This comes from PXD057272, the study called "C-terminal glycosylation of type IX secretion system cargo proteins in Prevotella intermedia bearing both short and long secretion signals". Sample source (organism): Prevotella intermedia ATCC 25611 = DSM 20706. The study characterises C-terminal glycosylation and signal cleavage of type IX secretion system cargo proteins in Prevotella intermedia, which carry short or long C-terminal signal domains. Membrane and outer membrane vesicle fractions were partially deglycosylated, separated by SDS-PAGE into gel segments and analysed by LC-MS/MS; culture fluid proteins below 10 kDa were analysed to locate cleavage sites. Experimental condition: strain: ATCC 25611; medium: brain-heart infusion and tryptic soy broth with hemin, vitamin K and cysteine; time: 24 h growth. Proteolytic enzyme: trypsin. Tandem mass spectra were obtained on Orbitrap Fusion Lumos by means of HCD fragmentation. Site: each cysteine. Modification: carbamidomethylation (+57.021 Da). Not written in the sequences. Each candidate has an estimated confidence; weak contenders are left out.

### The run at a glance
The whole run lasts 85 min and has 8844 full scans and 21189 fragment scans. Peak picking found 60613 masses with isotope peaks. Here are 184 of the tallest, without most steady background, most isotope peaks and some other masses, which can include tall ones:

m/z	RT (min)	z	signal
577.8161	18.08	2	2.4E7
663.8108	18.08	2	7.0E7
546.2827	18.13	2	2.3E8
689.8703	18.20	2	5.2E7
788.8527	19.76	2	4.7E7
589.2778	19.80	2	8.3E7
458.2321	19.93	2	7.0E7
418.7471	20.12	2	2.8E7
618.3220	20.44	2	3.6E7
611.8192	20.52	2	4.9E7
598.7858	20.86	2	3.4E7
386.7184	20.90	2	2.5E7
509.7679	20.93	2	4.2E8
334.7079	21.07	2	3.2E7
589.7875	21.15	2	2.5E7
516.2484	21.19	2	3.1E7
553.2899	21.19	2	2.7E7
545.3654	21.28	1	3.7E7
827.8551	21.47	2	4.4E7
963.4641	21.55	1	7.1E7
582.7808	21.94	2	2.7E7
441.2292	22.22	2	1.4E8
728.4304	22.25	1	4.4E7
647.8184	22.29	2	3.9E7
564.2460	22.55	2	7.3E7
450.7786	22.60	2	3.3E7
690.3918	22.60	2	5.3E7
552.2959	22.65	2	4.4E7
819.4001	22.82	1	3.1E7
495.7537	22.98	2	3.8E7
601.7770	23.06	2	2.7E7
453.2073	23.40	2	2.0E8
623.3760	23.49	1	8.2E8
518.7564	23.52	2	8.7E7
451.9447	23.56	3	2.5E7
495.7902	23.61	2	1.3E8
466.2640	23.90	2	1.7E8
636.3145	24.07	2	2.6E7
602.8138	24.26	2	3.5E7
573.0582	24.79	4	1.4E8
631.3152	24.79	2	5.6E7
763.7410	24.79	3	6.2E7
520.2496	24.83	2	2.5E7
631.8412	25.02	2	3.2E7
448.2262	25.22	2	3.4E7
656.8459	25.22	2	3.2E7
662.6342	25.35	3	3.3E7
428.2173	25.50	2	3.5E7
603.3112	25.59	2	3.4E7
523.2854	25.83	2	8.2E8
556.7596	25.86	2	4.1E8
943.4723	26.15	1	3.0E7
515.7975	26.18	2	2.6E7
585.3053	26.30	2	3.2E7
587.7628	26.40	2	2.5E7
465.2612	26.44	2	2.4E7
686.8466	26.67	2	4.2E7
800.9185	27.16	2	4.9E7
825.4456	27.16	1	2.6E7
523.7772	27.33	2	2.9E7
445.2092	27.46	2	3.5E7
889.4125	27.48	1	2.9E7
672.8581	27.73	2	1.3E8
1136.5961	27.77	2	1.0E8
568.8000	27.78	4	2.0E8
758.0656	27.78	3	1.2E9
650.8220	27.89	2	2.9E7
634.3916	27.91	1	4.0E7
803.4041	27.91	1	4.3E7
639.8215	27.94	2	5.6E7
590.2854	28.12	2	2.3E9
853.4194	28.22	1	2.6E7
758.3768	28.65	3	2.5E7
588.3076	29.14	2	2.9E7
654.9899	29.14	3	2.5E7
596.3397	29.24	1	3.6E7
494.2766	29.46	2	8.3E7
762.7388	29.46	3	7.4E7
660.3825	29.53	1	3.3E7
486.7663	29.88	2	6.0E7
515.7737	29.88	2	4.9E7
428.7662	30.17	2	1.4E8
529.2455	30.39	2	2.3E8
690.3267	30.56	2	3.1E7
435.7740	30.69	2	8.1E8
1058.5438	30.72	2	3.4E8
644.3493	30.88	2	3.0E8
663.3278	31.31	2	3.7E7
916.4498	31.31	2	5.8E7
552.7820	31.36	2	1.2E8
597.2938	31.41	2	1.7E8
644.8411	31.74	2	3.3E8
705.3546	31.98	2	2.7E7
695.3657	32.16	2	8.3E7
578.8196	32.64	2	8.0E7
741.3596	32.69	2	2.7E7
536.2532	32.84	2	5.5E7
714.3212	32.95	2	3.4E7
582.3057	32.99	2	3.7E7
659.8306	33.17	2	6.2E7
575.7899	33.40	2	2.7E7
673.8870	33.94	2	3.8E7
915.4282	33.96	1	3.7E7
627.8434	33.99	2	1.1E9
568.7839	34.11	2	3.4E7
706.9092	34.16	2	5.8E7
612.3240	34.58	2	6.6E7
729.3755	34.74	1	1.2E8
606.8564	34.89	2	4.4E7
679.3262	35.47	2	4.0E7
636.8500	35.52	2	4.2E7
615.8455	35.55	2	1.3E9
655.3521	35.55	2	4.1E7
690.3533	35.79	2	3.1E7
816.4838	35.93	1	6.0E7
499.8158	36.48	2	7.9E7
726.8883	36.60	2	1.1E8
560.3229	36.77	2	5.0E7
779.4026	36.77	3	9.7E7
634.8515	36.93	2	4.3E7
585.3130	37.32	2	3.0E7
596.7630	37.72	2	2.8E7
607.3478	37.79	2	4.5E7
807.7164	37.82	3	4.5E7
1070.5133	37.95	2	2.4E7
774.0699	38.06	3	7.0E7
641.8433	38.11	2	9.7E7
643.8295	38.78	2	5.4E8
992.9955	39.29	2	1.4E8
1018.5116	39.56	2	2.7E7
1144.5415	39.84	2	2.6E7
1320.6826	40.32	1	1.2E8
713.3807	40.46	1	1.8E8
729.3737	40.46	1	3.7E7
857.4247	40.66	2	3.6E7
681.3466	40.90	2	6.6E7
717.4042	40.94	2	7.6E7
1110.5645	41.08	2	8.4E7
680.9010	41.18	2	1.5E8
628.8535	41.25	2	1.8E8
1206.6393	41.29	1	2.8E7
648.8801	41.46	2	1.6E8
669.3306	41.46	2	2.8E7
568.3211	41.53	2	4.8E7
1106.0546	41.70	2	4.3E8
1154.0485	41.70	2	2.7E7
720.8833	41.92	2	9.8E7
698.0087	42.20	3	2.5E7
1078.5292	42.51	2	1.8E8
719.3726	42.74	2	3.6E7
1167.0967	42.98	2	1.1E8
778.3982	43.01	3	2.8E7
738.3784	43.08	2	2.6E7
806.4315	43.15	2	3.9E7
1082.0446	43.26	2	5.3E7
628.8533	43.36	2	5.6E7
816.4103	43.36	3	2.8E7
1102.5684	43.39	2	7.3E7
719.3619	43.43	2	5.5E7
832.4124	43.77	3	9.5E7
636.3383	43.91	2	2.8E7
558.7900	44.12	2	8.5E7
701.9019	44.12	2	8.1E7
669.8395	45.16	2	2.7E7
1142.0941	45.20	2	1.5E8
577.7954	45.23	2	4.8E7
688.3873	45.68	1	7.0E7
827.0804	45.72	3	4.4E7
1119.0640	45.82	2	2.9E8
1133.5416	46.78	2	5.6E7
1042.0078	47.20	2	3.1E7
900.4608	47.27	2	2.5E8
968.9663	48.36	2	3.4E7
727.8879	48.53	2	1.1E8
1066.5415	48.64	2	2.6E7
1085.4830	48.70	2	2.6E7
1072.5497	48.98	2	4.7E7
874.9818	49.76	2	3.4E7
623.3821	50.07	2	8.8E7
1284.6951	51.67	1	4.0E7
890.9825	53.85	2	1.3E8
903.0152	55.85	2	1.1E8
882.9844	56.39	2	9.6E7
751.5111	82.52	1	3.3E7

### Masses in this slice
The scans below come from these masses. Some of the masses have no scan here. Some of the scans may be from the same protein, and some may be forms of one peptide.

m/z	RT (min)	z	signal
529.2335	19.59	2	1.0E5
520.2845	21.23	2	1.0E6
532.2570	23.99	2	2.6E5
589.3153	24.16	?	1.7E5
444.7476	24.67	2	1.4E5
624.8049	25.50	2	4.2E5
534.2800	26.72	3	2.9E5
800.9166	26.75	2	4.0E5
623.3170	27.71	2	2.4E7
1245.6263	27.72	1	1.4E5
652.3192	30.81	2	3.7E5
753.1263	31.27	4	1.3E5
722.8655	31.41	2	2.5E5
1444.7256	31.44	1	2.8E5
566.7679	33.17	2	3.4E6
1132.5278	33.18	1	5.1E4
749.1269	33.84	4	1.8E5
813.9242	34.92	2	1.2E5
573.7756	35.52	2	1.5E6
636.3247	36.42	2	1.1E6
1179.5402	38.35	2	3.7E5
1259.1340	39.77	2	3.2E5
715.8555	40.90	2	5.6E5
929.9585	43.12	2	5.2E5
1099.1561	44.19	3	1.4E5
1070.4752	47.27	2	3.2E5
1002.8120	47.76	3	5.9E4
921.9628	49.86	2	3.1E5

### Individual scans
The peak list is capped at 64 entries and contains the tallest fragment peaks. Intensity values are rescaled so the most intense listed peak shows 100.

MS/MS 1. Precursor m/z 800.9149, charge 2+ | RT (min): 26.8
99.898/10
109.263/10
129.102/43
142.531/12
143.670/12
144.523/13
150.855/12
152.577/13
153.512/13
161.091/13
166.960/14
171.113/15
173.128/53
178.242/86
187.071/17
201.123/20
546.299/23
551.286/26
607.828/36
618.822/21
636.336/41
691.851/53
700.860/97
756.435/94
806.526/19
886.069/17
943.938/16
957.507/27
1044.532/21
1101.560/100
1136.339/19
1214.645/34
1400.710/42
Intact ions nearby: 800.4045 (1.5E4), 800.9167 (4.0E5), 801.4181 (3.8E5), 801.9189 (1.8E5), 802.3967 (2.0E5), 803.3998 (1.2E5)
Ranked matches:
  TVEGLGSSNPIENKR | near certain
Protein: OmpA-like domain-containing protein (CTM59_10455, A0A2M8TKR7)
Ions assigned: 546.299 is y4; 756.435 is y6; 957.507 is y8; 1044.532 is y9; 1101.560 is y10; 551.286 is y10++; 1214.645 is y11; 607.828 is y11++; 636.336 is y12++; 1400.710 is y13; 700.860 is y13++; 201.123 is b2; 691.851 is y13-H2O++; 173.128 is a2; 171.113 is internal-GL; 187.071 is internal-EG

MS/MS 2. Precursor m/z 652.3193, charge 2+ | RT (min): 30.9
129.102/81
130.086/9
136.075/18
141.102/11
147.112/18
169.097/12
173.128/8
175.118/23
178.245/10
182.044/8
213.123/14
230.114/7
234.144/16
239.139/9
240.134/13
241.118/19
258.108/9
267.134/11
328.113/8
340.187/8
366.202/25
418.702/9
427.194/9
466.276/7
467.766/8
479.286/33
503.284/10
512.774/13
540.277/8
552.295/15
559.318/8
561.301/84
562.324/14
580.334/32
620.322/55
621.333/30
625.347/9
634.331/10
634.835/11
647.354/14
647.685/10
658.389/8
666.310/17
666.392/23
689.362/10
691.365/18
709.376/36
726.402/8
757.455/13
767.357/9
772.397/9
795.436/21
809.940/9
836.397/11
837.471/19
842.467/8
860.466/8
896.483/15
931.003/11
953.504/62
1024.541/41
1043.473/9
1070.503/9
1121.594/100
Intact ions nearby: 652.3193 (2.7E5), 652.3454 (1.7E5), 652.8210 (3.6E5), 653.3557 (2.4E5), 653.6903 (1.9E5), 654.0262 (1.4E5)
Ranked matches: unidentified

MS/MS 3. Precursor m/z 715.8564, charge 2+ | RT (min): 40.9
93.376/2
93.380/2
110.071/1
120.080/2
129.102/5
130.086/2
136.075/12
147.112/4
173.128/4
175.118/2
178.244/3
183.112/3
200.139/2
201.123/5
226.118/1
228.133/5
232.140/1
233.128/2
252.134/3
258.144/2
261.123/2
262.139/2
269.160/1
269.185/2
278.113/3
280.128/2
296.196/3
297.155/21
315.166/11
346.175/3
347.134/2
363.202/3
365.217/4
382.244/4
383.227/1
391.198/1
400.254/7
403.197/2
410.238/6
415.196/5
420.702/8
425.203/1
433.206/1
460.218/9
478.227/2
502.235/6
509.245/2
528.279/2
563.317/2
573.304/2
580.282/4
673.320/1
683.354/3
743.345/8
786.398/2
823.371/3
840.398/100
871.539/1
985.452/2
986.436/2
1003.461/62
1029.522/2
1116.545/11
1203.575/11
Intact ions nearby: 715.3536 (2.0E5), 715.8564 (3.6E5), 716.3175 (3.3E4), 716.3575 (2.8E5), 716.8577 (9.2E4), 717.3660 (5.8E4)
Ranked matches:
  GGISIYPYANYGR | near certain
Protein: NADPH-dependent 7-cyano-7-deazaguanine reductase (queF, A0A0H5B2C2)
Ions assigned: 175.118 is y1; 232.140 is y2; 509.245 is y4; 580.282 is y5; 743.345 is y6; 840.398 is y7; 420.702 is y7++; 1003.461 is y8; 502.235 is y8++; 1116.545 is y9; 1203.575 is y10; 228.133 is b3; 315.166 is b4; 823.371 is y7-NH3; 986.436 is y8-NH3; 297.155 is b4-H2O; 410.238 is b5-H2O; 573.304 is b6-H2O; 200.139 is a3; 173.128 is internal-IS-CO; 183.112 is internal-IS-H2O; 201.123 is internal-IS; 233.128 is internal-YP-CO; 258.144 is internal-GIS; 261.123 is internal-YP; 278.113 is internal-NY; 136.075 is immonium Y

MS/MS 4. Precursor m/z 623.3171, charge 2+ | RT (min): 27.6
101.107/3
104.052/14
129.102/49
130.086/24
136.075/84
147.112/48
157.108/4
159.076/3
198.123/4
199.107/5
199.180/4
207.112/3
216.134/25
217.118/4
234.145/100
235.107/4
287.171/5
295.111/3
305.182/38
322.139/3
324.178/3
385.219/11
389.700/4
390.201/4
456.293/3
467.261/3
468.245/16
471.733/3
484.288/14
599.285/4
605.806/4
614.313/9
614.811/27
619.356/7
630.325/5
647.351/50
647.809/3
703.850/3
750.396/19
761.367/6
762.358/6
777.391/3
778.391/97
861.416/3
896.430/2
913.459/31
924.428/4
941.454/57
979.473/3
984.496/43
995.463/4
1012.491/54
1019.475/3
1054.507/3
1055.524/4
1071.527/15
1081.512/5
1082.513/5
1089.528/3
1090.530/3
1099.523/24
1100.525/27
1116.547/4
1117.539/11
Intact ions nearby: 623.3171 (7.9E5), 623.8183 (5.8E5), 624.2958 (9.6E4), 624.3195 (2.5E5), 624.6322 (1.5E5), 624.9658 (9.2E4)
Ranked matches:
  RVEVYMYASK | near certain
Protein: OmpA-like domain-containing protein (CTM59_10455, A0A2M8TKR7)
Ions assigned: 147.112 is y1; 234.145 is y2; 305.182 is y3; 468.245 is y4; 599.285 is y5; 861.416 is y7; 1089.528 is y9; 385.219 is b3; 484.288 is b4; 647.351 is b5; 324.178 is b5++; 778.391 is b6; 389.700 is b6++; 941.454 is b7; 1012.491 is b8; 1099.523 is b9; 129.102 is y1-H2O; 130.086 is y1-NH3; 216.134 is y2-H2O; 217.118 is y2-NH3; 287.171 is y3-H2O; 1071.527 is y9-H2O; 467.261 is b4-NH3; 630.325 is b5-NH3; 761.367 is b6-NH3; 924.428 is b7-NH3; 995.463 is b8-NH3; 1081.512 is b9-H2O; 456.293 is a4; 619.356 is a5; 750.396 is a6; 913.459 is a7; 984.496 is a8; 614.313 is parent-H2O++; 614.811 is parent-NH3++; 159.076 is internal-AS; 207.112 is internal-YA-CO; 235.107 is internal-YA; 295.111 is internal-YM; 322.139 is internal-YAS; 101.107 is immonium K; 104.052 is immonium M; 136.075 is immonium Y; 1082.513 is b9-H2O 13C; 1090.530 is y9 13C; 1100.525 is b9 13C

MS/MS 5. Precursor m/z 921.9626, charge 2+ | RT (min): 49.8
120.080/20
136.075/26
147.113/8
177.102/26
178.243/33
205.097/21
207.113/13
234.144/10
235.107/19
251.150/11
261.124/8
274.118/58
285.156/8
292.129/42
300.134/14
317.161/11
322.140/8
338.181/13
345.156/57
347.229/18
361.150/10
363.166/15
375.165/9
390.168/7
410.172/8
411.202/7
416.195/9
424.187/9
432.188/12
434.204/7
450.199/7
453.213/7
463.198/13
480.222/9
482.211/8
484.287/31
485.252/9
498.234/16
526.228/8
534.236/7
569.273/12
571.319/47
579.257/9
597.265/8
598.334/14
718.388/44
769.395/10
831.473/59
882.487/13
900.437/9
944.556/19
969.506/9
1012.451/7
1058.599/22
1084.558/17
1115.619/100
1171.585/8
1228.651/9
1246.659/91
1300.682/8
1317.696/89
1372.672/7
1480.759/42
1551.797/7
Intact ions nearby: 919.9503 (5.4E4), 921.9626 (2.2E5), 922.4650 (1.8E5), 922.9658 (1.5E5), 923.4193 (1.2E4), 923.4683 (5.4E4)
Ranked matches:
  GFSAYAMGNIIFSHLSK | near certain
Protein: Uncharacterized protein (CTM46_03995, A0A2D3LJH1)
Ions assigned: 147.113 is y1; 234.144 is y2; 347.229 is y3; 484.287 is y4; 571.319 is y5; 718.388 is y6; 831.473 is y7; 944.556 is y8; 1058.599 is y9; 1115.619 is y10; 1246.659 is y11; 1317.696 is y12; 1480.759 is y13; 1551.797 is y14; 205.097 is b2; 292.129 is b3; 363.166 is b4; 526.228 is b5; 597.265 is b6; 1012.451 is b10; 1228.651 is y11-H2O; 1300.682 is y12-NH3; 274.118 is b3-H2O; 345.156 is b4-H2O; 579.257 is b6-H2O; 177.102 is a2; 498.234 is a5; 569.273 is a6; 207.113 is internal-FS-CO; 235.107 is internal-FS; 251.150 is internal-HL; 285.156 is internal-GNI; 322.140 is internal-SAY; 338.181 is internal-SHL; 416.195 is internal-MGNI; 485.252 is internal-IFSH; 120.080 is immonium F; 136.075 is immonium Y

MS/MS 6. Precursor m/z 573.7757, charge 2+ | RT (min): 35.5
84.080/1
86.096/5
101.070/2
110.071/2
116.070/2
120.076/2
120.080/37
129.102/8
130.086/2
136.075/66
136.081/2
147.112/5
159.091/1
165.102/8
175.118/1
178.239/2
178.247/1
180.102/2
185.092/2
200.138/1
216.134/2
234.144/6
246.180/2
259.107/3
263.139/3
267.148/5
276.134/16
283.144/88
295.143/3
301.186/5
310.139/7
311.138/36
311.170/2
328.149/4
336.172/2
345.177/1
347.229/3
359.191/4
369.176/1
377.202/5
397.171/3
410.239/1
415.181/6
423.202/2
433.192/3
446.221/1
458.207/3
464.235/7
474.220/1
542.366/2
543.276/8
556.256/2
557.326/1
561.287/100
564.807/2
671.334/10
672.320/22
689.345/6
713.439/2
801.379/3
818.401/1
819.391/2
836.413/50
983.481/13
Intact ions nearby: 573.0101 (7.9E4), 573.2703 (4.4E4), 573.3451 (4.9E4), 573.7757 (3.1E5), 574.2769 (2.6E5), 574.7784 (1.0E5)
Ranked matches:
  YFFQPSE(+14.02)SK | very likely
Protein: Uncharacterized protein (CTM46_03995, A0A2D3LJH1)
Ions assigned: 147.112 is y1; 234.144 is y2; 377.202 is y3; 464.235 is y4; 561.287 is y5; 689.345 is y6; 345.177 is y6++; 836.413 is y7; 983.481 is y8; 311.138 is b2; 458.207 is b3; 129.102 is y1-H2O; 130.086 is y1-NH3; 216.134 is y2-H2O; 359.191 is y3-H2O; 446.221 is y4-H2O; 543.276 is y5-H2O; 671.334 is y6-H2O; 672.320 is y6-NH3; 336.172 is y6-H2O++; 818.401 is y7-H2O; 819.391 is y7-NH3; 283.144 is a2; 185.092 is internal-PS; 267.148 is internal-FF-CO; 276.134 is internal-FQ; 295.143 is internal-FF; 310.139 is internal-PSE(+14.02)-H2O; 328.149 is internal-PSE(+14.02); 415.181 is internal-PSE(+14.02)S; 423.202 is internal-FFQ; 84.080 is immonium K-NH3; 101.070 is immonium Q; 120.080 is immonium F; 136.075 is immonium Y

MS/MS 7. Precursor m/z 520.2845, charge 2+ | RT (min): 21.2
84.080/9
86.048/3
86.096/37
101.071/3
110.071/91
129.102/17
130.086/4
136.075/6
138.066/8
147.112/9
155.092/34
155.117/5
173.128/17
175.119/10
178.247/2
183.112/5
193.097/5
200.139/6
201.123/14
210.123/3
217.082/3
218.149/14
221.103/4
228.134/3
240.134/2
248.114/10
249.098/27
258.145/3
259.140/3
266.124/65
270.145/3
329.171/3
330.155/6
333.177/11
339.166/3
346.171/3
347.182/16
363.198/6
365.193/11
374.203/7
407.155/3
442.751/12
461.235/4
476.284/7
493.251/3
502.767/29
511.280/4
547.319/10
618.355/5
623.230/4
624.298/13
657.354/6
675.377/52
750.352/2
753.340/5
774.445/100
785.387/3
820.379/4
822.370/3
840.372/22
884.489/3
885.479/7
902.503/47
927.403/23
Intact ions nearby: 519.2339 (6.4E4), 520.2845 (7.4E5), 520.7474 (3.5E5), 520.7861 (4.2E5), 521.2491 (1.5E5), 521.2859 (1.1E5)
Ranked matches:
  HQVGAALSTR | near certain
Protein: Uncharacterized protein (CTM46_03995, A0A2D3LJH1)
Ions assigned: 175.119 is y1; 363.198 is y3; 476.284 is y4; 547.319 is y5; 618.355 is y6; 675.377 is y7; 774.445 is y8; 902.503 is y9; 266.124 is b2; 365.193 is b3; 493.251 is b5; 259.140 is y2-NH3; 346.171 is y3-NH3; 884.489 is y9-H2O; 885.479 is y9-NH3; 442.751 is y9-H2O++; 248.114 is b2-H2O; 249.098 is b2-NH3; 347.182 is b3-H2O; 511.280 is parent-H2O++; 173.128 is internal-LS-CO; 183.112 is internal-LS-H2O; 200.139 is internal-QV-CO; 201.123 is internal-LS; 228.134 is internal-QV; 86.096 is immonium L/I; 101.071 is immonium Q; 110.071 is immonium H

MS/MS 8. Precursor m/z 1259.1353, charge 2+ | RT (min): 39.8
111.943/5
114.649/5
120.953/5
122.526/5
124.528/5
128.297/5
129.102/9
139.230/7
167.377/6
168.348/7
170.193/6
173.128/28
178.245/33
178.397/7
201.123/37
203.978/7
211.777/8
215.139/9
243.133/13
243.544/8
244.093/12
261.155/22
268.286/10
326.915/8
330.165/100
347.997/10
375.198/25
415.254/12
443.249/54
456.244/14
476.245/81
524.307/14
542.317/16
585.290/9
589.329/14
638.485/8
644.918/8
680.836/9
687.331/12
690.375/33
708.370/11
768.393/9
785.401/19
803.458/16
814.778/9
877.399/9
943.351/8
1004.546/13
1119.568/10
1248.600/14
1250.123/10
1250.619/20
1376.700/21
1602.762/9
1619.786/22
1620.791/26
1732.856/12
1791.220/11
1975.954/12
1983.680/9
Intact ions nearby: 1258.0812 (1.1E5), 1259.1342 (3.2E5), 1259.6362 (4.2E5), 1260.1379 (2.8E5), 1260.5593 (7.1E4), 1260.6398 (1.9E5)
Ranked matches:
  SIEIVNEINEKEDNSITITNNK | near certain
Protein: Uncharacterized protein (CTM58_03035, A0A2M8TT92)
Ions assigned: 261.155 is y2; 375.198 is y3; 476.245 is y4; 589.329 is y5; 690.375 is y6; 803.458 is y7; 1119.568 is y10; 1248.600 is y11; 1376.700 is y12; 1619.786 is y14; 1732.856 is y15; 1975.954 is y17; 201.123 is b2; 330.165 is b3; 443.249 is b4; 542.317 is b5; 785.401 is b7; 129.102 is y1-H2O; 1602.762 is y14-NH3; 524.307 is b5-H2O; 173.128 is a2; 415.254 is a4; 1250.123 is parent-H2O++; 1250.619 is parent-NH3++; 215.139 is internal-IT; 243.133 is internal-IE; 244.093 is internal-NE; 456.244 is internal-EIVN; 1620.791 is y14 13C

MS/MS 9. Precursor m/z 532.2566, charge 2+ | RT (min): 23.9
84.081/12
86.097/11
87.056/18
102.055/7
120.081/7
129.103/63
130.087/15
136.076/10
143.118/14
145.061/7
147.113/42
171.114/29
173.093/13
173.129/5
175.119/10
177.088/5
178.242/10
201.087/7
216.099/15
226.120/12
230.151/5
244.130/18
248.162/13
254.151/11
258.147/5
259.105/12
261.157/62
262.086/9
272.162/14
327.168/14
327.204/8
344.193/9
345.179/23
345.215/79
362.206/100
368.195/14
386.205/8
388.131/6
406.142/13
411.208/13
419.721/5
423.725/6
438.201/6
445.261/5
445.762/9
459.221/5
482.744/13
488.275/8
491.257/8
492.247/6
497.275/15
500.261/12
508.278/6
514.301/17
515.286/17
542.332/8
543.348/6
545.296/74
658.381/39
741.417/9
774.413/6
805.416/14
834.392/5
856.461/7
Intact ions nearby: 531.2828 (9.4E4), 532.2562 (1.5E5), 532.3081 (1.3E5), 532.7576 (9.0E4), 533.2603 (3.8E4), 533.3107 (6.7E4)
Ranked matches:
  GSNM(+15.99)LGE(+14.02)PTK | very likely
Protein: Uncharacterized protein (CTM46_03995, A0A2D3LJH1)
Ions assigned: 147.113 is y1; 248.162 is y2; 345.215 is y3; 488.275 is y4; 545.296 is y5; 658.381 is y6; 805.416 is y7; 145.061 is b2; 259.105 is b3; 406.142 is b4; 129.103 is y1-H2O; 130.087 is y1-NH3; 230.151 is y2-H2O; 327.204 is y3-H2O; 741.417 is y7-CH4SO; 388.131 is b4-H2O; 500.261 is parent-CH4SO++; 84.081 is immonium K-NH3; 86.097 is immonium L/I; 87.056 is immonium N

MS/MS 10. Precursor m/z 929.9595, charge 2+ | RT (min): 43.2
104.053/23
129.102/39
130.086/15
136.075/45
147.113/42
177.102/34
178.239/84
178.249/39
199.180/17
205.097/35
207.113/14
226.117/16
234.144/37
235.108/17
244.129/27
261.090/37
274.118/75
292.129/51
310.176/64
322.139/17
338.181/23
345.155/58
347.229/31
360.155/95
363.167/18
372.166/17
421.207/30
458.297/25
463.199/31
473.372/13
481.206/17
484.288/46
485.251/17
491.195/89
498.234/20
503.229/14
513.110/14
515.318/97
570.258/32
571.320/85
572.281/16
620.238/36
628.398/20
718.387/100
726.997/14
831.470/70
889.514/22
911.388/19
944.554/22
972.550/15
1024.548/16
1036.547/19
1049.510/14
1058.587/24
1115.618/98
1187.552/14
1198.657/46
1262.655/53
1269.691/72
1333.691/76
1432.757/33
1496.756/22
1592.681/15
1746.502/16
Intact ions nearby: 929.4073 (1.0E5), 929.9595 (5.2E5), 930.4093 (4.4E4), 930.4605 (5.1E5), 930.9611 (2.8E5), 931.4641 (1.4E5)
Compared with scan 5, this peptide measures about 15.99 Da heavier. Recurring here: that scan's y2, y3, y4, y5, y6, y7, y8 and y10. Shifted by that mass: that scan's y11 to 1262.655, y12 to 1333.691, y13 to 1496.756.
Ranked matches:
  GFSAYAM(+15.99)GNIIFSHLSK | near certain
Protein: Uncharacterized protein (CTM46_03995, A0A2D3LJH1)
Ions assigned: 147.113 is y1; 234.144 is y2; 347.229 is y3; 484.288 is y4; 571.320 is y5; 718.387 is y6; 831.470 is y7; 944.554 is y8; 1115.618 is y10; 1262.655 is y11; 1333.691 is y12; 1496.756 is y13; 205.097 is b2; 292.129 is b3; 363.167 is b4; 129.102 is y1-H2O; 130.086 is y1-NH3; 1198.657 is y11-CH4SO; 1269.691 is y12-CH4SO; 1432.757 is y13-CH4SO; 274.118 is b3-H2O; 345.155 is b4-H2O; 177.102 is a2; 207.113 is internal-FS-CO; 235.108 is internal-FS; 322.139 is internal-SAY; 338.181 is internal-SHL; 372.166 is internal-FSH; 485.251 is internal-IFSH; 104.053 is immonium M; 136.075 is immonium Y

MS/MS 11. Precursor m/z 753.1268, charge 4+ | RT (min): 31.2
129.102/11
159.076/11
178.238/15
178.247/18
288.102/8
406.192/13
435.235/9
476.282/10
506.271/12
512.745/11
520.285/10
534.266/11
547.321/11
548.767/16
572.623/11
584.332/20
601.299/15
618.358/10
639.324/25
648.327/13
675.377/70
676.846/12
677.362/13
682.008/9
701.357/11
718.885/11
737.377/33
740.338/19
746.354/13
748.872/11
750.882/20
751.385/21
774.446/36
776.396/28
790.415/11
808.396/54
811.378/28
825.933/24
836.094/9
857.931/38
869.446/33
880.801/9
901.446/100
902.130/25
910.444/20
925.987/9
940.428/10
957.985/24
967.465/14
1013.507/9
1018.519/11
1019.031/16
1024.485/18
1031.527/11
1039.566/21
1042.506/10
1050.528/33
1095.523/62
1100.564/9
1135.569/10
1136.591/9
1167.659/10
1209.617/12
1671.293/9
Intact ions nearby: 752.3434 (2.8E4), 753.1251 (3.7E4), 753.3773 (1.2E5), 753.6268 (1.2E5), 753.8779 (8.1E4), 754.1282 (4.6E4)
Relative to scan 7, this peptide measures about 1969.92 Da heavier. The peaks in common include that scan's y4, y5, y6, y7 and y8.
Ranked matches:
  ASM(+15.99)PTHVAVGGALSVDM(+15.99)ADKHQVGAALSTR | near certain
Protein: a variant or close relative of Uncharacterized protein (CTM46_03995, A0A2D3LJH1)
Ions assigned: 476.282 is y4; 547.321 is y5; 618.358 is y6; 675.377 is y7; 774.446 is y8; 1039.566 is y10; 520.285 is y10++; 1167.659 is y11; 584.332 is y11++; 677.362 is y13++; 750.882 is y14++; 808.396 is y15++; 857.931 is y16++; 901.446 is y17++; 601.299 is y17+++; 957.985 is y18++; 1050.528 is y21++; 1135.569 is y23++; 790.415 is y24+++; 836.094 is y25+++; 902.130 is y27+++; 676.846 is y27++++; 159.076 is b2; 740.338 is b7; 811.378 is b8; 406.192 is b8++; 910.444 is b9; 967.465 is b10; 1024.485 is b11; 512.745 is b11++; 1095.523 is b12; 648.327 is b14++; 718.885 is y14-CH4SO++; 776.396 is y15-CH4SO++; 825.933 is y16-CH4SO++; 869.446 is y17-CH4SO++; 925.987 is y18-CH4SO++; 1013.507 is y20-NH3++; 288.102 is b3-H2O; 1031.527 is b12-CH4SO; 639.324 is b14-H2O++; 748.872 is parent-NH3++++; 435.235 is internal-PTHV; 506.271 is internal-PTHVA; 751.385 is y14++ 13C

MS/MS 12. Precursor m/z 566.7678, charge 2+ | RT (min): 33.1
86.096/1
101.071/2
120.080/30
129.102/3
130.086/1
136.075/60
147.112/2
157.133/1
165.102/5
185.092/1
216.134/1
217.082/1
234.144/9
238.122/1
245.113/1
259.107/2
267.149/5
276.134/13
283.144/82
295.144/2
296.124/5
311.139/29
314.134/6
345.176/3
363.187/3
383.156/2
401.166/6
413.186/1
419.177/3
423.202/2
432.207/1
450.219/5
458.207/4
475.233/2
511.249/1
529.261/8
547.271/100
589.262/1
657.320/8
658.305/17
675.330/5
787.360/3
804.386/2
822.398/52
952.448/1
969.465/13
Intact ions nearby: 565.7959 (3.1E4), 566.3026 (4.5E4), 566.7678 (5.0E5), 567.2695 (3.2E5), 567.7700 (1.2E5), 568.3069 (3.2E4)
Compared with scan 6, the neutral mass is about 14.02 Da lighter. Shared peaks include scan 6's b2, b3, y1 and y2. Moved by the same mass: scan 6's y3 to 363.187, y4 to 450.219, y5 to 547.271, y6 to 675.330, y7 to 822.398.
Ranked matches:
  YFFQPSESK | near certain
Protein: Uncharacterized protein (CTM46_03995, A0A2D3LJH1)
Ions assigned: 147.112 is y1; 234.144 is y2; 363.187 is y3; 450.219 is y4; 547.271 is y5; 675.330 is y6; 822.398 is y7; 969.465 is y8; 311.139 is b2; 458.207 is b3; 129.102 is y1-H2O; 130.086 is y1-NH3; 216.134 is y2-H2O; 345.176 is y3-H2O; 432.207 is y4-H2O; 529.261 is y5-H2O; 657.320 is y6-H2O; 658.305 is y6-NH3; 804.386 is y7-H2O; 952.448 is y8-NH3; 283.144 is a2; 185.092 is internal-PS; 217.082 is internal-SE; 267.149 is internal-FF-CO; 276.134 is internal-FQ; 295.144 is internal-FF; 296.124 is internal-PSE-H2O; 314.134 is internal-PSE; 401.166 is internal-PSES; 423.202 is internal-FFQ; 101.071 is immonium Q; 120.080 is immonium F; 136.075 is immonium Y

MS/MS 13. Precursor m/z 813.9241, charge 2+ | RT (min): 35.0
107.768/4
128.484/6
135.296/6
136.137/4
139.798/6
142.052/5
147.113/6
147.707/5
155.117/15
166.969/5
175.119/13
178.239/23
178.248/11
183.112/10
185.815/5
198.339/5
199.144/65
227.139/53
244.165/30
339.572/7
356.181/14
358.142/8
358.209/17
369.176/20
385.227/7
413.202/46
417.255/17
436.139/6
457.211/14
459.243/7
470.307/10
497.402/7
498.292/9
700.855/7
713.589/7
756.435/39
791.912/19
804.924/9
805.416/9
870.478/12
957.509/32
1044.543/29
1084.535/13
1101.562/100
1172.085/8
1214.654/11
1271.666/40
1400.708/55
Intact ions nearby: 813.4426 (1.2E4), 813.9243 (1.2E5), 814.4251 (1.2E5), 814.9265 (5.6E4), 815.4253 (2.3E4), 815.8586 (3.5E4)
Compared with scan 1, the neutral mass is about 26.02 Da heavier. The peaks in common include scan 1's y6, y8, y9, y10, y11, y13 and y13++. Moved by the same mass: scan 1's b2 to 227.139.
Ranked matches:
  (+26.02)-TVEGLGSSNPIENKR | likely
Protein: OmpA-like domain-containing protein (CTM59_10455, A0A2M8TKR7), if the peptide is right
Ions assigned: 175.119 is y1; 417.255 is y3; 756.435 is y6; 870.478 is y7; 957.509 is y8; 1044.543 is y9; 1101.562 is y10; 1214.654 is y11; 1271.666 is y12; 1400.708 is y13; 700.855 is y13++; 227.139 is b2; 356.181 is b3; 413.202 is b4; 1084.535 is y10-NH3; 199.144 is a2; 804.924 is parent-H2O++; 805.416 is parent-NH3++

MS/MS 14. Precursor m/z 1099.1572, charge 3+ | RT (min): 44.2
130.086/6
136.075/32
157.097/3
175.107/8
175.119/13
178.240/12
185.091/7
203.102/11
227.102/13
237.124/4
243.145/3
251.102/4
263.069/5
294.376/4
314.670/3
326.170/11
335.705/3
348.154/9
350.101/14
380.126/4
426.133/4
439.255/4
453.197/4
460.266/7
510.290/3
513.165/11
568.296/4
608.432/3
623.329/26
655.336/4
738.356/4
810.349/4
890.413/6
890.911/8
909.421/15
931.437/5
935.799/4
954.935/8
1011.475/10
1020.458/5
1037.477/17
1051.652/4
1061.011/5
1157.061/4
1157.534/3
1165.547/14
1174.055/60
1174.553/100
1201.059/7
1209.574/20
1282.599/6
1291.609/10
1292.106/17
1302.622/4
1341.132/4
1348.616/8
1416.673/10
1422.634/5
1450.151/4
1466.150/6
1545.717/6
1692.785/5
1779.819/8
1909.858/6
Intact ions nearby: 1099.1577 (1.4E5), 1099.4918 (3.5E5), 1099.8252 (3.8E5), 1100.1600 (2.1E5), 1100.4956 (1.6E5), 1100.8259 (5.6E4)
Ranked matches:
  TTYSM(+15.99)DYAPEVLESFENKHQGNDYWVR | near certain
Protein: NADPH-dependent 7-cyano-7-deazaguanine reductase (queF, A0A0H5B2C2)
Ions assigned: 175.119 is y1; 460.266 is y3; 623.329 is y4; 738.356 is y5; 909.421 is y7; 1037.477 is y8; 1302.622 is y10; 1416.673 is y11; 1545.717 is y12; 1692.785 is y13; 1779.819 is y14; 890.413 is y14++; 954.935 is y15++; 1011.475 is y16++; 1061.011 is y17++; 1174.055 is y19++; 1209.574 is y20++; 1348.616 is y22++; 203.102 is b2; 453.197 is b4; 1020.458 is y8-NH3; 1165.547 is y19-NH3++; 1201.059 is y20-NH3++; 1282.599 is y21-NH3++; 185.091 is b2-H2O; 348.154 is b3-H2O; 175.107 is a2; 227.102 is internal-PE; 243.145 is internal-NK; 251.102 is internal-YS; 263.069 is internal-M(+15.99)D; 326.170 is internal-PEV; 350.101 is internal-SM(+15.99)D; 426.133 is internal-M(+15.99)DY; 439.255 is internal-PEVL; 513.165 is internal-YSM(+15.99)D; 568.296 is internal-PEVLE; 136.075 is immonium Y; 890.911 is y14++ 13C; 1174.553 is y19++ 13C

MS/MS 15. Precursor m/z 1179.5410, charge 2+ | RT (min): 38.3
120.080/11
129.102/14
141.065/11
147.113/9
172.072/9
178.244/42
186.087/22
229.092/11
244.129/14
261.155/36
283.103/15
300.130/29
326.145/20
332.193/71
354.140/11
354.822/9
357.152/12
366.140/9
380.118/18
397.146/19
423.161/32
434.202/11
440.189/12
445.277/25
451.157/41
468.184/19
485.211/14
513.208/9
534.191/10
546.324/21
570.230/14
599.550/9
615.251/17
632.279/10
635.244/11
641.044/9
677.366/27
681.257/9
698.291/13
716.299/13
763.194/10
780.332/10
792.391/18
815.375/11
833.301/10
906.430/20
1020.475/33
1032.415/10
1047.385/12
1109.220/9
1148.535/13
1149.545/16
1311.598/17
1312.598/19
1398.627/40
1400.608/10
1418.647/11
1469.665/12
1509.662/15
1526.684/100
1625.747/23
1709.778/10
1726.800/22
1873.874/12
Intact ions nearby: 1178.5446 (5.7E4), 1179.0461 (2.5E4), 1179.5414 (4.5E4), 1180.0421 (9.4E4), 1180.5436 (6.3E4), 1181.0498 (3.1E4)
Ranked matches:
  NANGGAFTVGASYQNNDMTIANK | near certain
Protein: Uncharacterized protein (CTM46_03995, A0A2D3LJH1)
Ions assigned: 147.113 is y1; 261.155 is y2; 332.193 is y3; 445.277 is y4; 546.324 is y5; 677.366 is y6; 792.391 is y7; 906.430 is y8; 1020.475 is y9; 1148.535 is y10; 1311.598 is y11; 1398.627 is y12; 1469.665 is y13; 1526.684 is y14; 1625.747 is y15; 1726.800 is y16; 1873.874 is y17; 186.087 is b2; 300.130 is b3; 357.152 is b4; 485.211 is b6; 632.279 is b7; 129.102 is y1-H2O; 244.129 is y2-NH3; 1509.662 is y14-NH3; 1709.778 is y16-NH3; 283.103 is b3-NH3; 397.146 is b5-NH3; 468.184 is b6-NH3; 615.251 is b7-NH3; 716.299 is b8-NH3; 172.072 is internal-NG; 229.092 is internal-NN; 120.080 is immonium F; 1149.545 is y10 13C; 1312.598 is y11 13C

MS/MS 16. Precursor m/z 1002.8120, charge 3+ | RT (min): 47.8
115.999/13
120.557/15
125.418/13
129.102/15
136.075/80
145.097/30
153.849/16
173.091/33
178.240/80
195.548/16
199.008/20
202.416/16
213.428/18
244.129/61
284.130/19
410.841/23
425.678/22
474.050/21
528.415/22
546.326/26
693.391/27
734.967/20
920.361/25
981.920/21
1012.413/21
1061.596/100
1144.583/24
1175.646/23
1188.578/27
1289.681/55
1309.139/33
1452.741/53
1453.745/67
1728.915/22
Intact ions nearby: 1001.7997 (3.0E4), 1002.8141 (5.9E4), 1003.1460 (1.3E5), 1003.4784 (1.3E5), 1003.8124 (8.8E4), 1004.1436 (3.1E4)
Ranked matches:
  TAAMGNASVAAEGM(+15.99)YLYNNPSALFGVDKK | toss-up
  TAAM(+15.99)GNASVAAEGMYLYNNPSALFGVDKK | long shot
Protein: Uncharacterized protein (CTM46_03995, A0A2D3LJH1)
Ions assigned (first sequence): 546.326 is y5; 693.391 is y6; 1061.596 is y10; 1175.646 is y11; 1289.681 is y12; 1452.741 is y13; 173.091 is b2; 244.129 is b3; 129.102 is y1-H2O; 145.097 is a2; 136.075 is immonium Y; 1453.745 is y13 13C

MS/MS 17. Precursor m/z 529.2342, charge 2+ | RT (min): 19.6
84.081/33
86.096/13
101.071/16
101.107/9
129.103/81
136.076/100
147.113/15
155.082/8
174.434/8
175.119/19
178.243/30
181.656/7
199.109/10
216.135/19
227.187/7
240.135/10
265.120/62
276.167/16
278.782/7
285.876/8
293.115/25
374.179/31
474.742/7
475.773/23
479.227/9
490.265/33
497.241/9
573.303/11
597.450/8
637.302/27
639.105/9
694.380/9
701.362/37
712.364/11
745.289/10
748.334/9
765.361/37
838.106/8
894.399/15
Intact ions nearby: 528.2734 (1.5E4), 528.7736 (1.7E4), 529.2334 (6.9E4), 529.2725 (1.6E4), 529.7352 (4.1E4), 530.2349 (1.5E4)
Ranked matches:
  YEQM(+15.99)AE(+14.02)TR | very likely
Protein: NADPH-dependent 7-cyano-7-deazaguanine reductase (queF, A0A0H5B2C2)
Ions assigned: 175.119 is y1; 276.167 is y2; 490.265 is y4; 637.302 is y5; 765.361 is y6; 894.399 is y7; 293.115 is b2; 573.303 is y5-CH4SO; 701.362 is y6-CH4SO; 748.334 is y6-NH3; 374.179 is y6-H2O++; 265.120 is a2; 497.241 is parent-CH4SO++; 101.071 is immonium Q; 136.076 is immonium Y

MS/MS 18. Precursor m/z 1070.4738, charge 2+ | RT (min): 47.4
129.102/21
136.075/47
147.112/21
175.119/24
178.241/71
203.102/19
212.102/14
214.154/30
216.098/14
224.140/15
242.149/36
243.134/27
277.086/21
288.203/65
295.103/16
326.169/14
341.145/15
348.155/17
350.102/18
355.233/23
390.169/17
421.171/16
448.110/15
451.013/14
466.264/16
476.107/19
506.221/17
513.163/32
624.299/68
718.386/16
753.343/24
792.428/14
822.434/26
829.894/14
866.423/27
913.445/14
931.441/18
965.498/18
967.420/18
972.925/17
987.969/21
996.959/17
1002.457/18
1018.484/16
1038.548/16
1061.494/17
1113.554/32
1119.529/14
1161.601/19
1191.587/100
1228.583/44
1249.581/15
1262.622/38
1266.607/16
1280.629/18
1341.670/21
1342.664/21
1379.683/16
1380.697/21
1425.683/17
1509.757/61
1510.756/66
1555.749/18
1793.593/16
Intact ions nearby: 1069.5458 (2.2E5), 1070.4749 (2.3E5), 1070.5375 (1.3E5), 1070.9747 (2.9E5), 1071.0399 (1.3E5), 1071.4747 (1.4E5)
Ranked matches:
  TTYSM(+15.99)DYAPEVLESFENK | near certain
Protein: NADPH-dependent 7-cyano-7-deazaguanine reductase (queF, A0A0H5B2C2)
Ions assigned: 147.112 is y1; 624.299 is y5; 753.343 is y6; 866.423 is y7; 965.498 is y8; 1191.587 is y10; 1262.622 is y11; 1425.683 is y12; 203.102 is b2; 129.102 is y1-H2O; 348.155 is b3-H2O; 326.169 is internal-PEV; 350.102 is internal-SM(+15.99)D; 513.163 is internal-YSM(+15.99)D; 136.075 is immonium Y

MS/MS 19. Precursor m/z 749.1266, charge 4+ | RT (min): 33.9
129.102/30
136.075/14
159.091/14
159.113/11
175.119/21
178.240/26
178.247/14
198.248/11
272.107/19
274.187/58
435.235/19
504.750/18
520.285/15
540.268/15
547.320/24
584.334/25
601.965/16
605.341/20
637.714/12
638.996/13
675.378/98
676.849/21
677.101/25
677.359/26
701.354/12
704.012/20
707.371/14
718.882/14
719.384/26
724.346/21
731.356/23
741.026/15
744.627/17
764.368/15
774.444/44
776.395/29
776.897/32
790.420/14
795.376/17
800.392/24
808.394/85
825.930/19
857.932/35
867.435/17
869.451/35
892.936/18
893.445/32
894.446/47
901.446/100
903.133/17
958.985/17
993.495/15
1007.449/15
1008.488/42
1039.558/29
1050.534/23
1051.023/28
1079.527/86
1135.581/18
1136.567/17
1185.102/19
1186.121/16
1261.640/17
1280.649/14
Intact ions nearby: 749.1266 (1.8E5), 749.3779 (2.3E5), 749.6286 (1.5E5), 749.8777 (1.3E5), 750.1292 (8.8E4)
Relative to scan 11, this peptide measures about 16.00 Da lighter. The peaks in common include scan 11's y13++, y15++, y16++, y17++, y21++, y23++, y24+++ and y27++++. Moved by the same mass, divided by the ion's charge: that scan's b7 to 724.346, b8 to 795.376, b9 to 894.446, b11 to 1008.488, b11++ to 504.750.
Ranked matches:
  ASMPTHVAVGGALSVDM(+15.99)ADKHQVGAALSTR | near certain
Protein: a variant or close relative of Uncharacterized protein (CTM46_03995, A0A2D3LJH1)
Ions assigned: 175.119 is y1; 547.320 is y5; 675.378 is y7; 774.444 is y8; 1039.558 is y10; 520.285 is y10++; 584.334 is y11++; 677.359 is y13++; 808.394 is y15++; 857.932 is y16++; 901.446 is y17++; 638.996 is y18+++; 993.495 is y19++; 1050.534 is y21++; 1135.581 is y23++; 1185.102 is y24++; 790.420 is y24+++; 676.849 is y27++++; 724.346 is b7; 795.376 is b8; 894.446 is b9; 1008.488 is b11; 504.750 is b11++; 1079.527 is b12; 540.268 is b12++; 776.395 is y15-CH4SO++; 825.930 is y16-CH4SO++; 869.451 is y17-CH4SO++; 892.936 is y17-NH3++; 272.107 is b3-H2O; 1261.640 is b14-H2O; 744.627 is parent-H2O++++; 435.235 is internal-PTHV; 605.341 is internal-PTHVAV; 677.101 is y27++++ 13C; 776.897 is y15-CH4SO++ 13C; 893.445 is y17-NH3++ 13C

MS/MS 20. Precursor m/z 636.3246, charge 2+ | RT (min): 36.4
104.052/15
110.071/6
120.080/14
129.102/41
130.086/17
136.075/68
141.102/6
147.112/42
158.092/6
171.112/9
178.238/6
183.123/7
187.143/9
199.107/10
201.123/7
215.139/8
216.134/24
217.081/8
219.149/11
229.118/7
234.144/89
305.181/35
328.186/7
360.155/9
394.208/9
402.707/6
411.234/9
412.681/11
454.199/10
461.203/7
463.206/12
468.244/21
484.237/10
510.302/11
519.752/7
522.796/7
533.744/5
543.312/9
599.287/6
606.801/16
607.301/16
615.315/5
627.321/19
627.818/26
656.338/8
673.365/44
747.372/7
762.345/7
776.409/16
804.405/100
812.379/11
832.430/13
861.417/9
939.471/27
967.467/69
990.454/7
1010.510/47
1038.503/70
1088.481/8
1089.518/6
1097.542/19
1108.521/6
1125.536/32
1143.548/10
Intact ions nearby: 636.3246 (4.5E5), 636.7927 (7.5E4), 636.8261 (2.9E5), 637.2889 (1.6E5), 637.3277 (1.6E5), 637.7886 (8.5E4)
Relative to scan 4, this peptide measures about 26.02 Da heavier. Shared peaks include that scan's y1, y2, y3, y4, y5, y7 and y9. Moved by the same mass, divided by the ion's charge: scan 4's b3 to 411.234, b4 to 510.302, b5 to 673.365, b6 to 804.405, b6++ to 402.707.
Ranked matches:
  (+26.02)-RVEVYMYASK | very likely
Protein: OmpA-like domain-containing protein (CTM59_10455, A0A2M8TKR7)
Ions assigned: 147.112 is y1; 234.144 is y2; 305.181 is y3; 468.244 is y4; 599.287 is y5; 762.345 is y6; 861.417 is y7; 990.454 is y8; 1089.518 is y9; 183.123 is b1; 411.234 is b3; 510.302 is b4; 673.365 is b5; 804.405 is b6; 402.707 is b6++; 967.467 is b7; 484.237 is b7++; 1038.503 is b8; 519.752 is b8++; 1125.536 is b9; 129.102 is y1-H2O; 130.086 is y1-NH3; 216.134 is y2-H2O; 394.208 is b3-NH3; 656.338 is b5-NH3; 776.409 is a6; 939.471 is a7; 1010.510 is a8; 1097.542 is a9; 627.321 is parent-H2O++; 201.123 is internal-VE-CO; 229.118 is internal-VE; 328.186 is internal-VEV; 104.052 is immonium M; 136.075 is immonium Y; 627.818 is parent-H2O++ 13C

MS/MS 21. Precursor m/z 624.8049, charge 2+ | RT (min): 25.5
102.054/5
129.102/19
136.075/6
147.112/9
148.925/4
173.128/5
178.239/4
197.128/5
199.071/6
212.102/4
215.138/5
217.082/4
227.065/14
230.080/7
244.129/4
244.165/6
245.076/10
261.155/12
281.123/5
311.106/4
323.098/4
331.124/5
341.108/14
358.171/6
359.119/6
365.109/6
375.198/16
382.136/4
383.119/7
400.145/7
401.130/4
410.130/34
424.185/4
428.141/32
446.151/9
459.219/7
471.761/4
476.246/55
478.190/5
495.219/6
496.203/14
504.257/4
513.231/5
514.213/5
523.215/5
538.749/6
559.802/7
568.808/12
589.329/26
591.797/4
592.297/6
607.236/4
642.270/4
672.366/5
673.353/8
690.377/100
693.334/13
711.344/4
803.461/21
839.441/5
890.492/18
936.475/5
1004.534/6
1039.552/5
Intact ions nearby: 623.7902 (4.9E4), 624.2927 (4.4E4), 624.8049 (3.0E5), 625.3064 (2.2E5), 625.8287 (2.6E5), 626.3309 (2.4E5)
Relative to scan 8, this peptide measures about 1268.66 Da lighter. Shared peaks include that scan's y2, y3, y4, y5, y6 and y7.
Ranked matches:
  EDNSITITNNK | near certain
Protein: Uncharacterized protein (CTM58_03035, A0A2M8TT92)
Ions assigned: 147.112 is y1; 261.155 is y2; 375.198 is y3; 476.246 is y4; 589.329 is y5; 690.377 is y6; 803.461 is y7; 890.492 is y8; 1004.534 is y9; 245.076 is b2; 359.119 is b3; 446.151 is b4; 129.102 is y1-H2O; 244.129 is y2-NH3; 358.171 is y3-NH3; 459.219 is y4-NH3; 672.366 is y6-H2O; 673.353 is y6-NH3; 227.065 is b2-H2O; 341.108 is b3-H2O; 428.141 is b4-H2O; 642.270 is b6-H2O; 102.054 is a1; 217.082 is a2; 331.124 is a3; 197.128 is internal-IT-H2O; 215.138 is internal-IT

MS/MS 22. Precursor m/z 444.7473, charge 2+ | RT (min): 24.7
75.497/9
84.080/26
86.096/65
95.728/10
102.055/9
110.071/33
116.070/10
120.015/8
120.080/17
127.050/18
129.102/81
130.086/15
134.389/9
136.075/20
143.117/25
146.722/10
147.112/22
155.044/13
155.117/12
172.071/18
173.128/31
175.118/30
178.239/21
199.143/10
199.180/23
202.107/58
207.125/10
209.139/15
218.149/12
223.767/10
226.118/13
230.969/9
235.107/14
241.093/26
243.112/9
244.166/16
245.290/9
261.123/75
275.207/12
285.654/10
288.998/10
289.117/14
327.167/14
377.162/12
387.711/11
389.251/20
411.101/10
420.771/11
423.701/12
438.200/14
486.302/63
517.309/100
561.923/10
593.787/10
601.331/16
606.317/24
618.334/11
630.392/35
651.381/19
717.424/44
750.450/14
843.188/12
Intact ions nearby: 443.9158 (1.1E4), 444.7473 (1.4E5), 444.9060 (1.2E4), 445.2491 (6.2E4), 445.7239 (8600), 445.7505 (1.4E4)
Ranked matches:
  GNSIQITR | very likely
Protein: a variant or close relative of Uncharacterized protein (CTM58_03035, A0A2M8TT92)
Ions assigned: 175.118 is y1; 389.251 is y3; 517.309 is y4; 630.392 is y5; 717.424 is y6; 172.071 is b2; 155.044 is b2-NH3; 241.093 is b3-H2O; 86.096 is immonium L/I

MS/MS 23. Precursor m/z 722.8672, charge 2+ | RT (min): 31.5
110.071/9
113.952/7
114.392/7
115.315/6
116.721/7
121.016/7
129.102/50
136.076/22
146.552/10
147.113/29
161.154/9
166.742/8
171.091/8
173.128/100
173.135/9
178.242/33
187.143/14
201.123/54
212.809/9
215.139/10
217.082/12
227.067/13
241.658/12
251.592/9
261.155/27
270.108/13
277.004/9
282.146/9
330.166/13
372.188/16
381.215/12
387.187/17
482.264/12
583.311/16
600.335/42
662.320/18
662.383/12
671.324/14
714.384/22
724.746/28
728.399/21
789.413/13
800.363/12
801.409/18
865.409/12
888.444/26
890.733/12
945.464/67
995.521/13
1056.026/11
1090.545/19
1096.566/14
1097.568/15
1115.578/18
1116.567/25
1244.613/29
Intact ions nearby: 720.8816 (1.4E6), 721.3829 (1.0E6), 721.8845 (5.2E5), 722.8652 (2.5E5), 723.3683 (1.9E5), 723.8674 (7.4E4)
Relative to scan 1, this peptide measures about 156.10 Da lighter. The peaks in common include that scan's b2. Moved by the same mass: scan 1's y6 to 600.335 (y5 here), y8 to 801.409 (y7 here), y9 to 888.444 (y8 here), y10 to 945.464 (y9 here), y13 to 1244.613 (y12 here).
Ranked matches:
  TVEGLGSSNPIENK | near certain
Protein: OmpA-like domain-containing protein (CTM59_10455, A0A2M8TKR7)
Ions assigned: 147.113 is y1; 261.155 is y2; 600.335 is y5; 714.384 is y6; 801.409 is y7; 888.444 is y8; 945.464 is y9; 1115.578 is y11; 1244.613 is y12; 201.123 is b2; 330.166 is b3; 387.187 is b4; 129.102 is y1-H2O; 372.188 is y3-H2O; 583.311 is y5-NH3; 1097.568 is y11-H2O; 482.264 is b5-H2O; 173.128 is a2

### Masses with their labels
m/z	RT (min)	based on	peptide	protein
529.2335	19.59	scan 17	YEQM(+15.99)AE(+14.02)TR	queF
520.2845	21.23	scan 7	HQVGAALSTR	Uncharacterized protein (A0A2D3LJH1)
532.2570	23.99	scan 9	GSNM(+15.99)LGE(+14.02)PTK	Uncharacterized protein (A0A2D3LJH1)
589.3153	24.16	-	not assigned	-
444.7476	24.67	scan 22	GNSIQITR	a variant or close relative of Uncharacterized protein (A0A2M8TT92)
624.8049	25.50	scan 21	EDNSITITNNK	Uncharacterized protein (A0A2M8TT92)
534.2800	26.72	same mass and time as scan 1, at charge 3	TVEGLGSSNPIENKR	OmpA-like domain-containing protein (A0A2M8TKR7)
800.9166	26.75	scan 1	TVEGLGSSNPIENKR	OmpA-like domain-containing protein (A0A2M8TKR7)
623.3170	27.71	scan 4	RVEVYMYASK	OmpA-like domain-containing protein (A0A2M8TKR7)
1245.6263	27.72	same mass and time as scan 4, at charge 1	RVEVYMYASK	OmpA-like domain-containing protein (A0A2M8TKR7)
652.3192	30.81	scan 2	not assigned	-
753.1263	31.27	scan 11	ASM(+15.99)PTHVAVGGALSVDM(+15.99)ADKHQVGAALSTR	a variant or close relative of Uncharacterized protein (A0A2D3LJH1)
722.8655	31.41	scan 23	TVEGLGSSNPIENK	OmpA-like domain-containing protein (A0A2M8TKR7)
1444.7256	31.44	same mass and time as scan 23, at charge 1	TVEGLGSSNPIENK	OmpA-like domain-containing protein (A0A2M8TKR7)
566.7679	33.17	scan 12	YFFQPSESK	Uncharacterized protein (A0A2D3LJH1)
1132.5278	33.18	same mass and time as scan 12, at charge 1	YFFQPSESK	Uncharacterized protein (A0A2D3LJH1)
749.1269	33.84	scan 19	ASMPTHVAVGGALSVDM(+15.99)ADKHQVGAALSTR	a variant or close relative of Uncharacterized protein (A0A2D3LJH1)
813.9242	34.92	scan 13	(+26.02)-TVEGLGSSNPIENKR (uncertain)	OmpA-like domain-containing protein (A0A2M8TKR7), if the peptide is right
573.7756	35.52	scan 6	YFFQPSE(+14.02)SK	Uncharacterized protein (A0A2D3LJH1)
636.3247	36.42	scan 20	(+26.02)-RVEVYMYASK	OmpA-like domain-containing protein (A0A2M8TKR7)
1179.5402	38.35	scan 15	NANGGAFTVGASYQNNDMTIANK	Uncharacterized protein (A0A2D3LJH1)
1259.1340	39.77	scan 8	SIEIVNEINEKEDNSITITNNK	Uncharacterized protein (A0A2M8TT92)
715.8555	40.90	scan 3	GGISIYPYANYGR	queF
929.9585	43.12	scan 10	GFSAYAM(+15.99)GNIIFSHLSK	Uncharacterized protein (A0A2D3LJH1)
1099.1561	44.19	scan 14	TTYSM(+15.99)DYAPEVLESFENKHQGNDYWVR	queF
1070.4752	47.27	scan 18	TTYSM(+15.99)DYAPEVLESFENK	queF
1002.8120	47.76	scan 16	TAAMGNASVAAEGM(+15.99)YLYNNPSALFGVDKK (site uncertain)	Uncharacterized protein (A0A2D3LJH1)
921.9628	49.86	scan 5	GFSAYAMGNIIFSHLSK	Uncharacterized protein (A0A2D3LJH1)

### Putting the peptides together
- Scans 1, 4, 20 and 23: 3 peptides of OmpA-like domain-containing protein (CTM59_10455, A0A2M8TKR7). These scans cover residues 185-199 and 206-215 of its 226 residues. Scan 13 may belong here too.
- Scans 3, 14, 17 and 18: 4 peptides of NADPH-dependent 7-cyano-7-deazaguanine reductase (queF, A0A0H5B2C2). These scans cover residues 15-41, 122-134 and 139-146 of its 151 residues.
- Scans 5, 6, 7, 9, 10, 11, 12, 15, 16 and 19: 7 peptides of Uncharacterized protein (CTM46_03995, A0A2D3LJH1) or of its close relatives.
- Scans 8, 21 and 22: 3 peptides of Uncharacterized protein (CTM58_03035, A0A2M8TT92) or of its close relatives.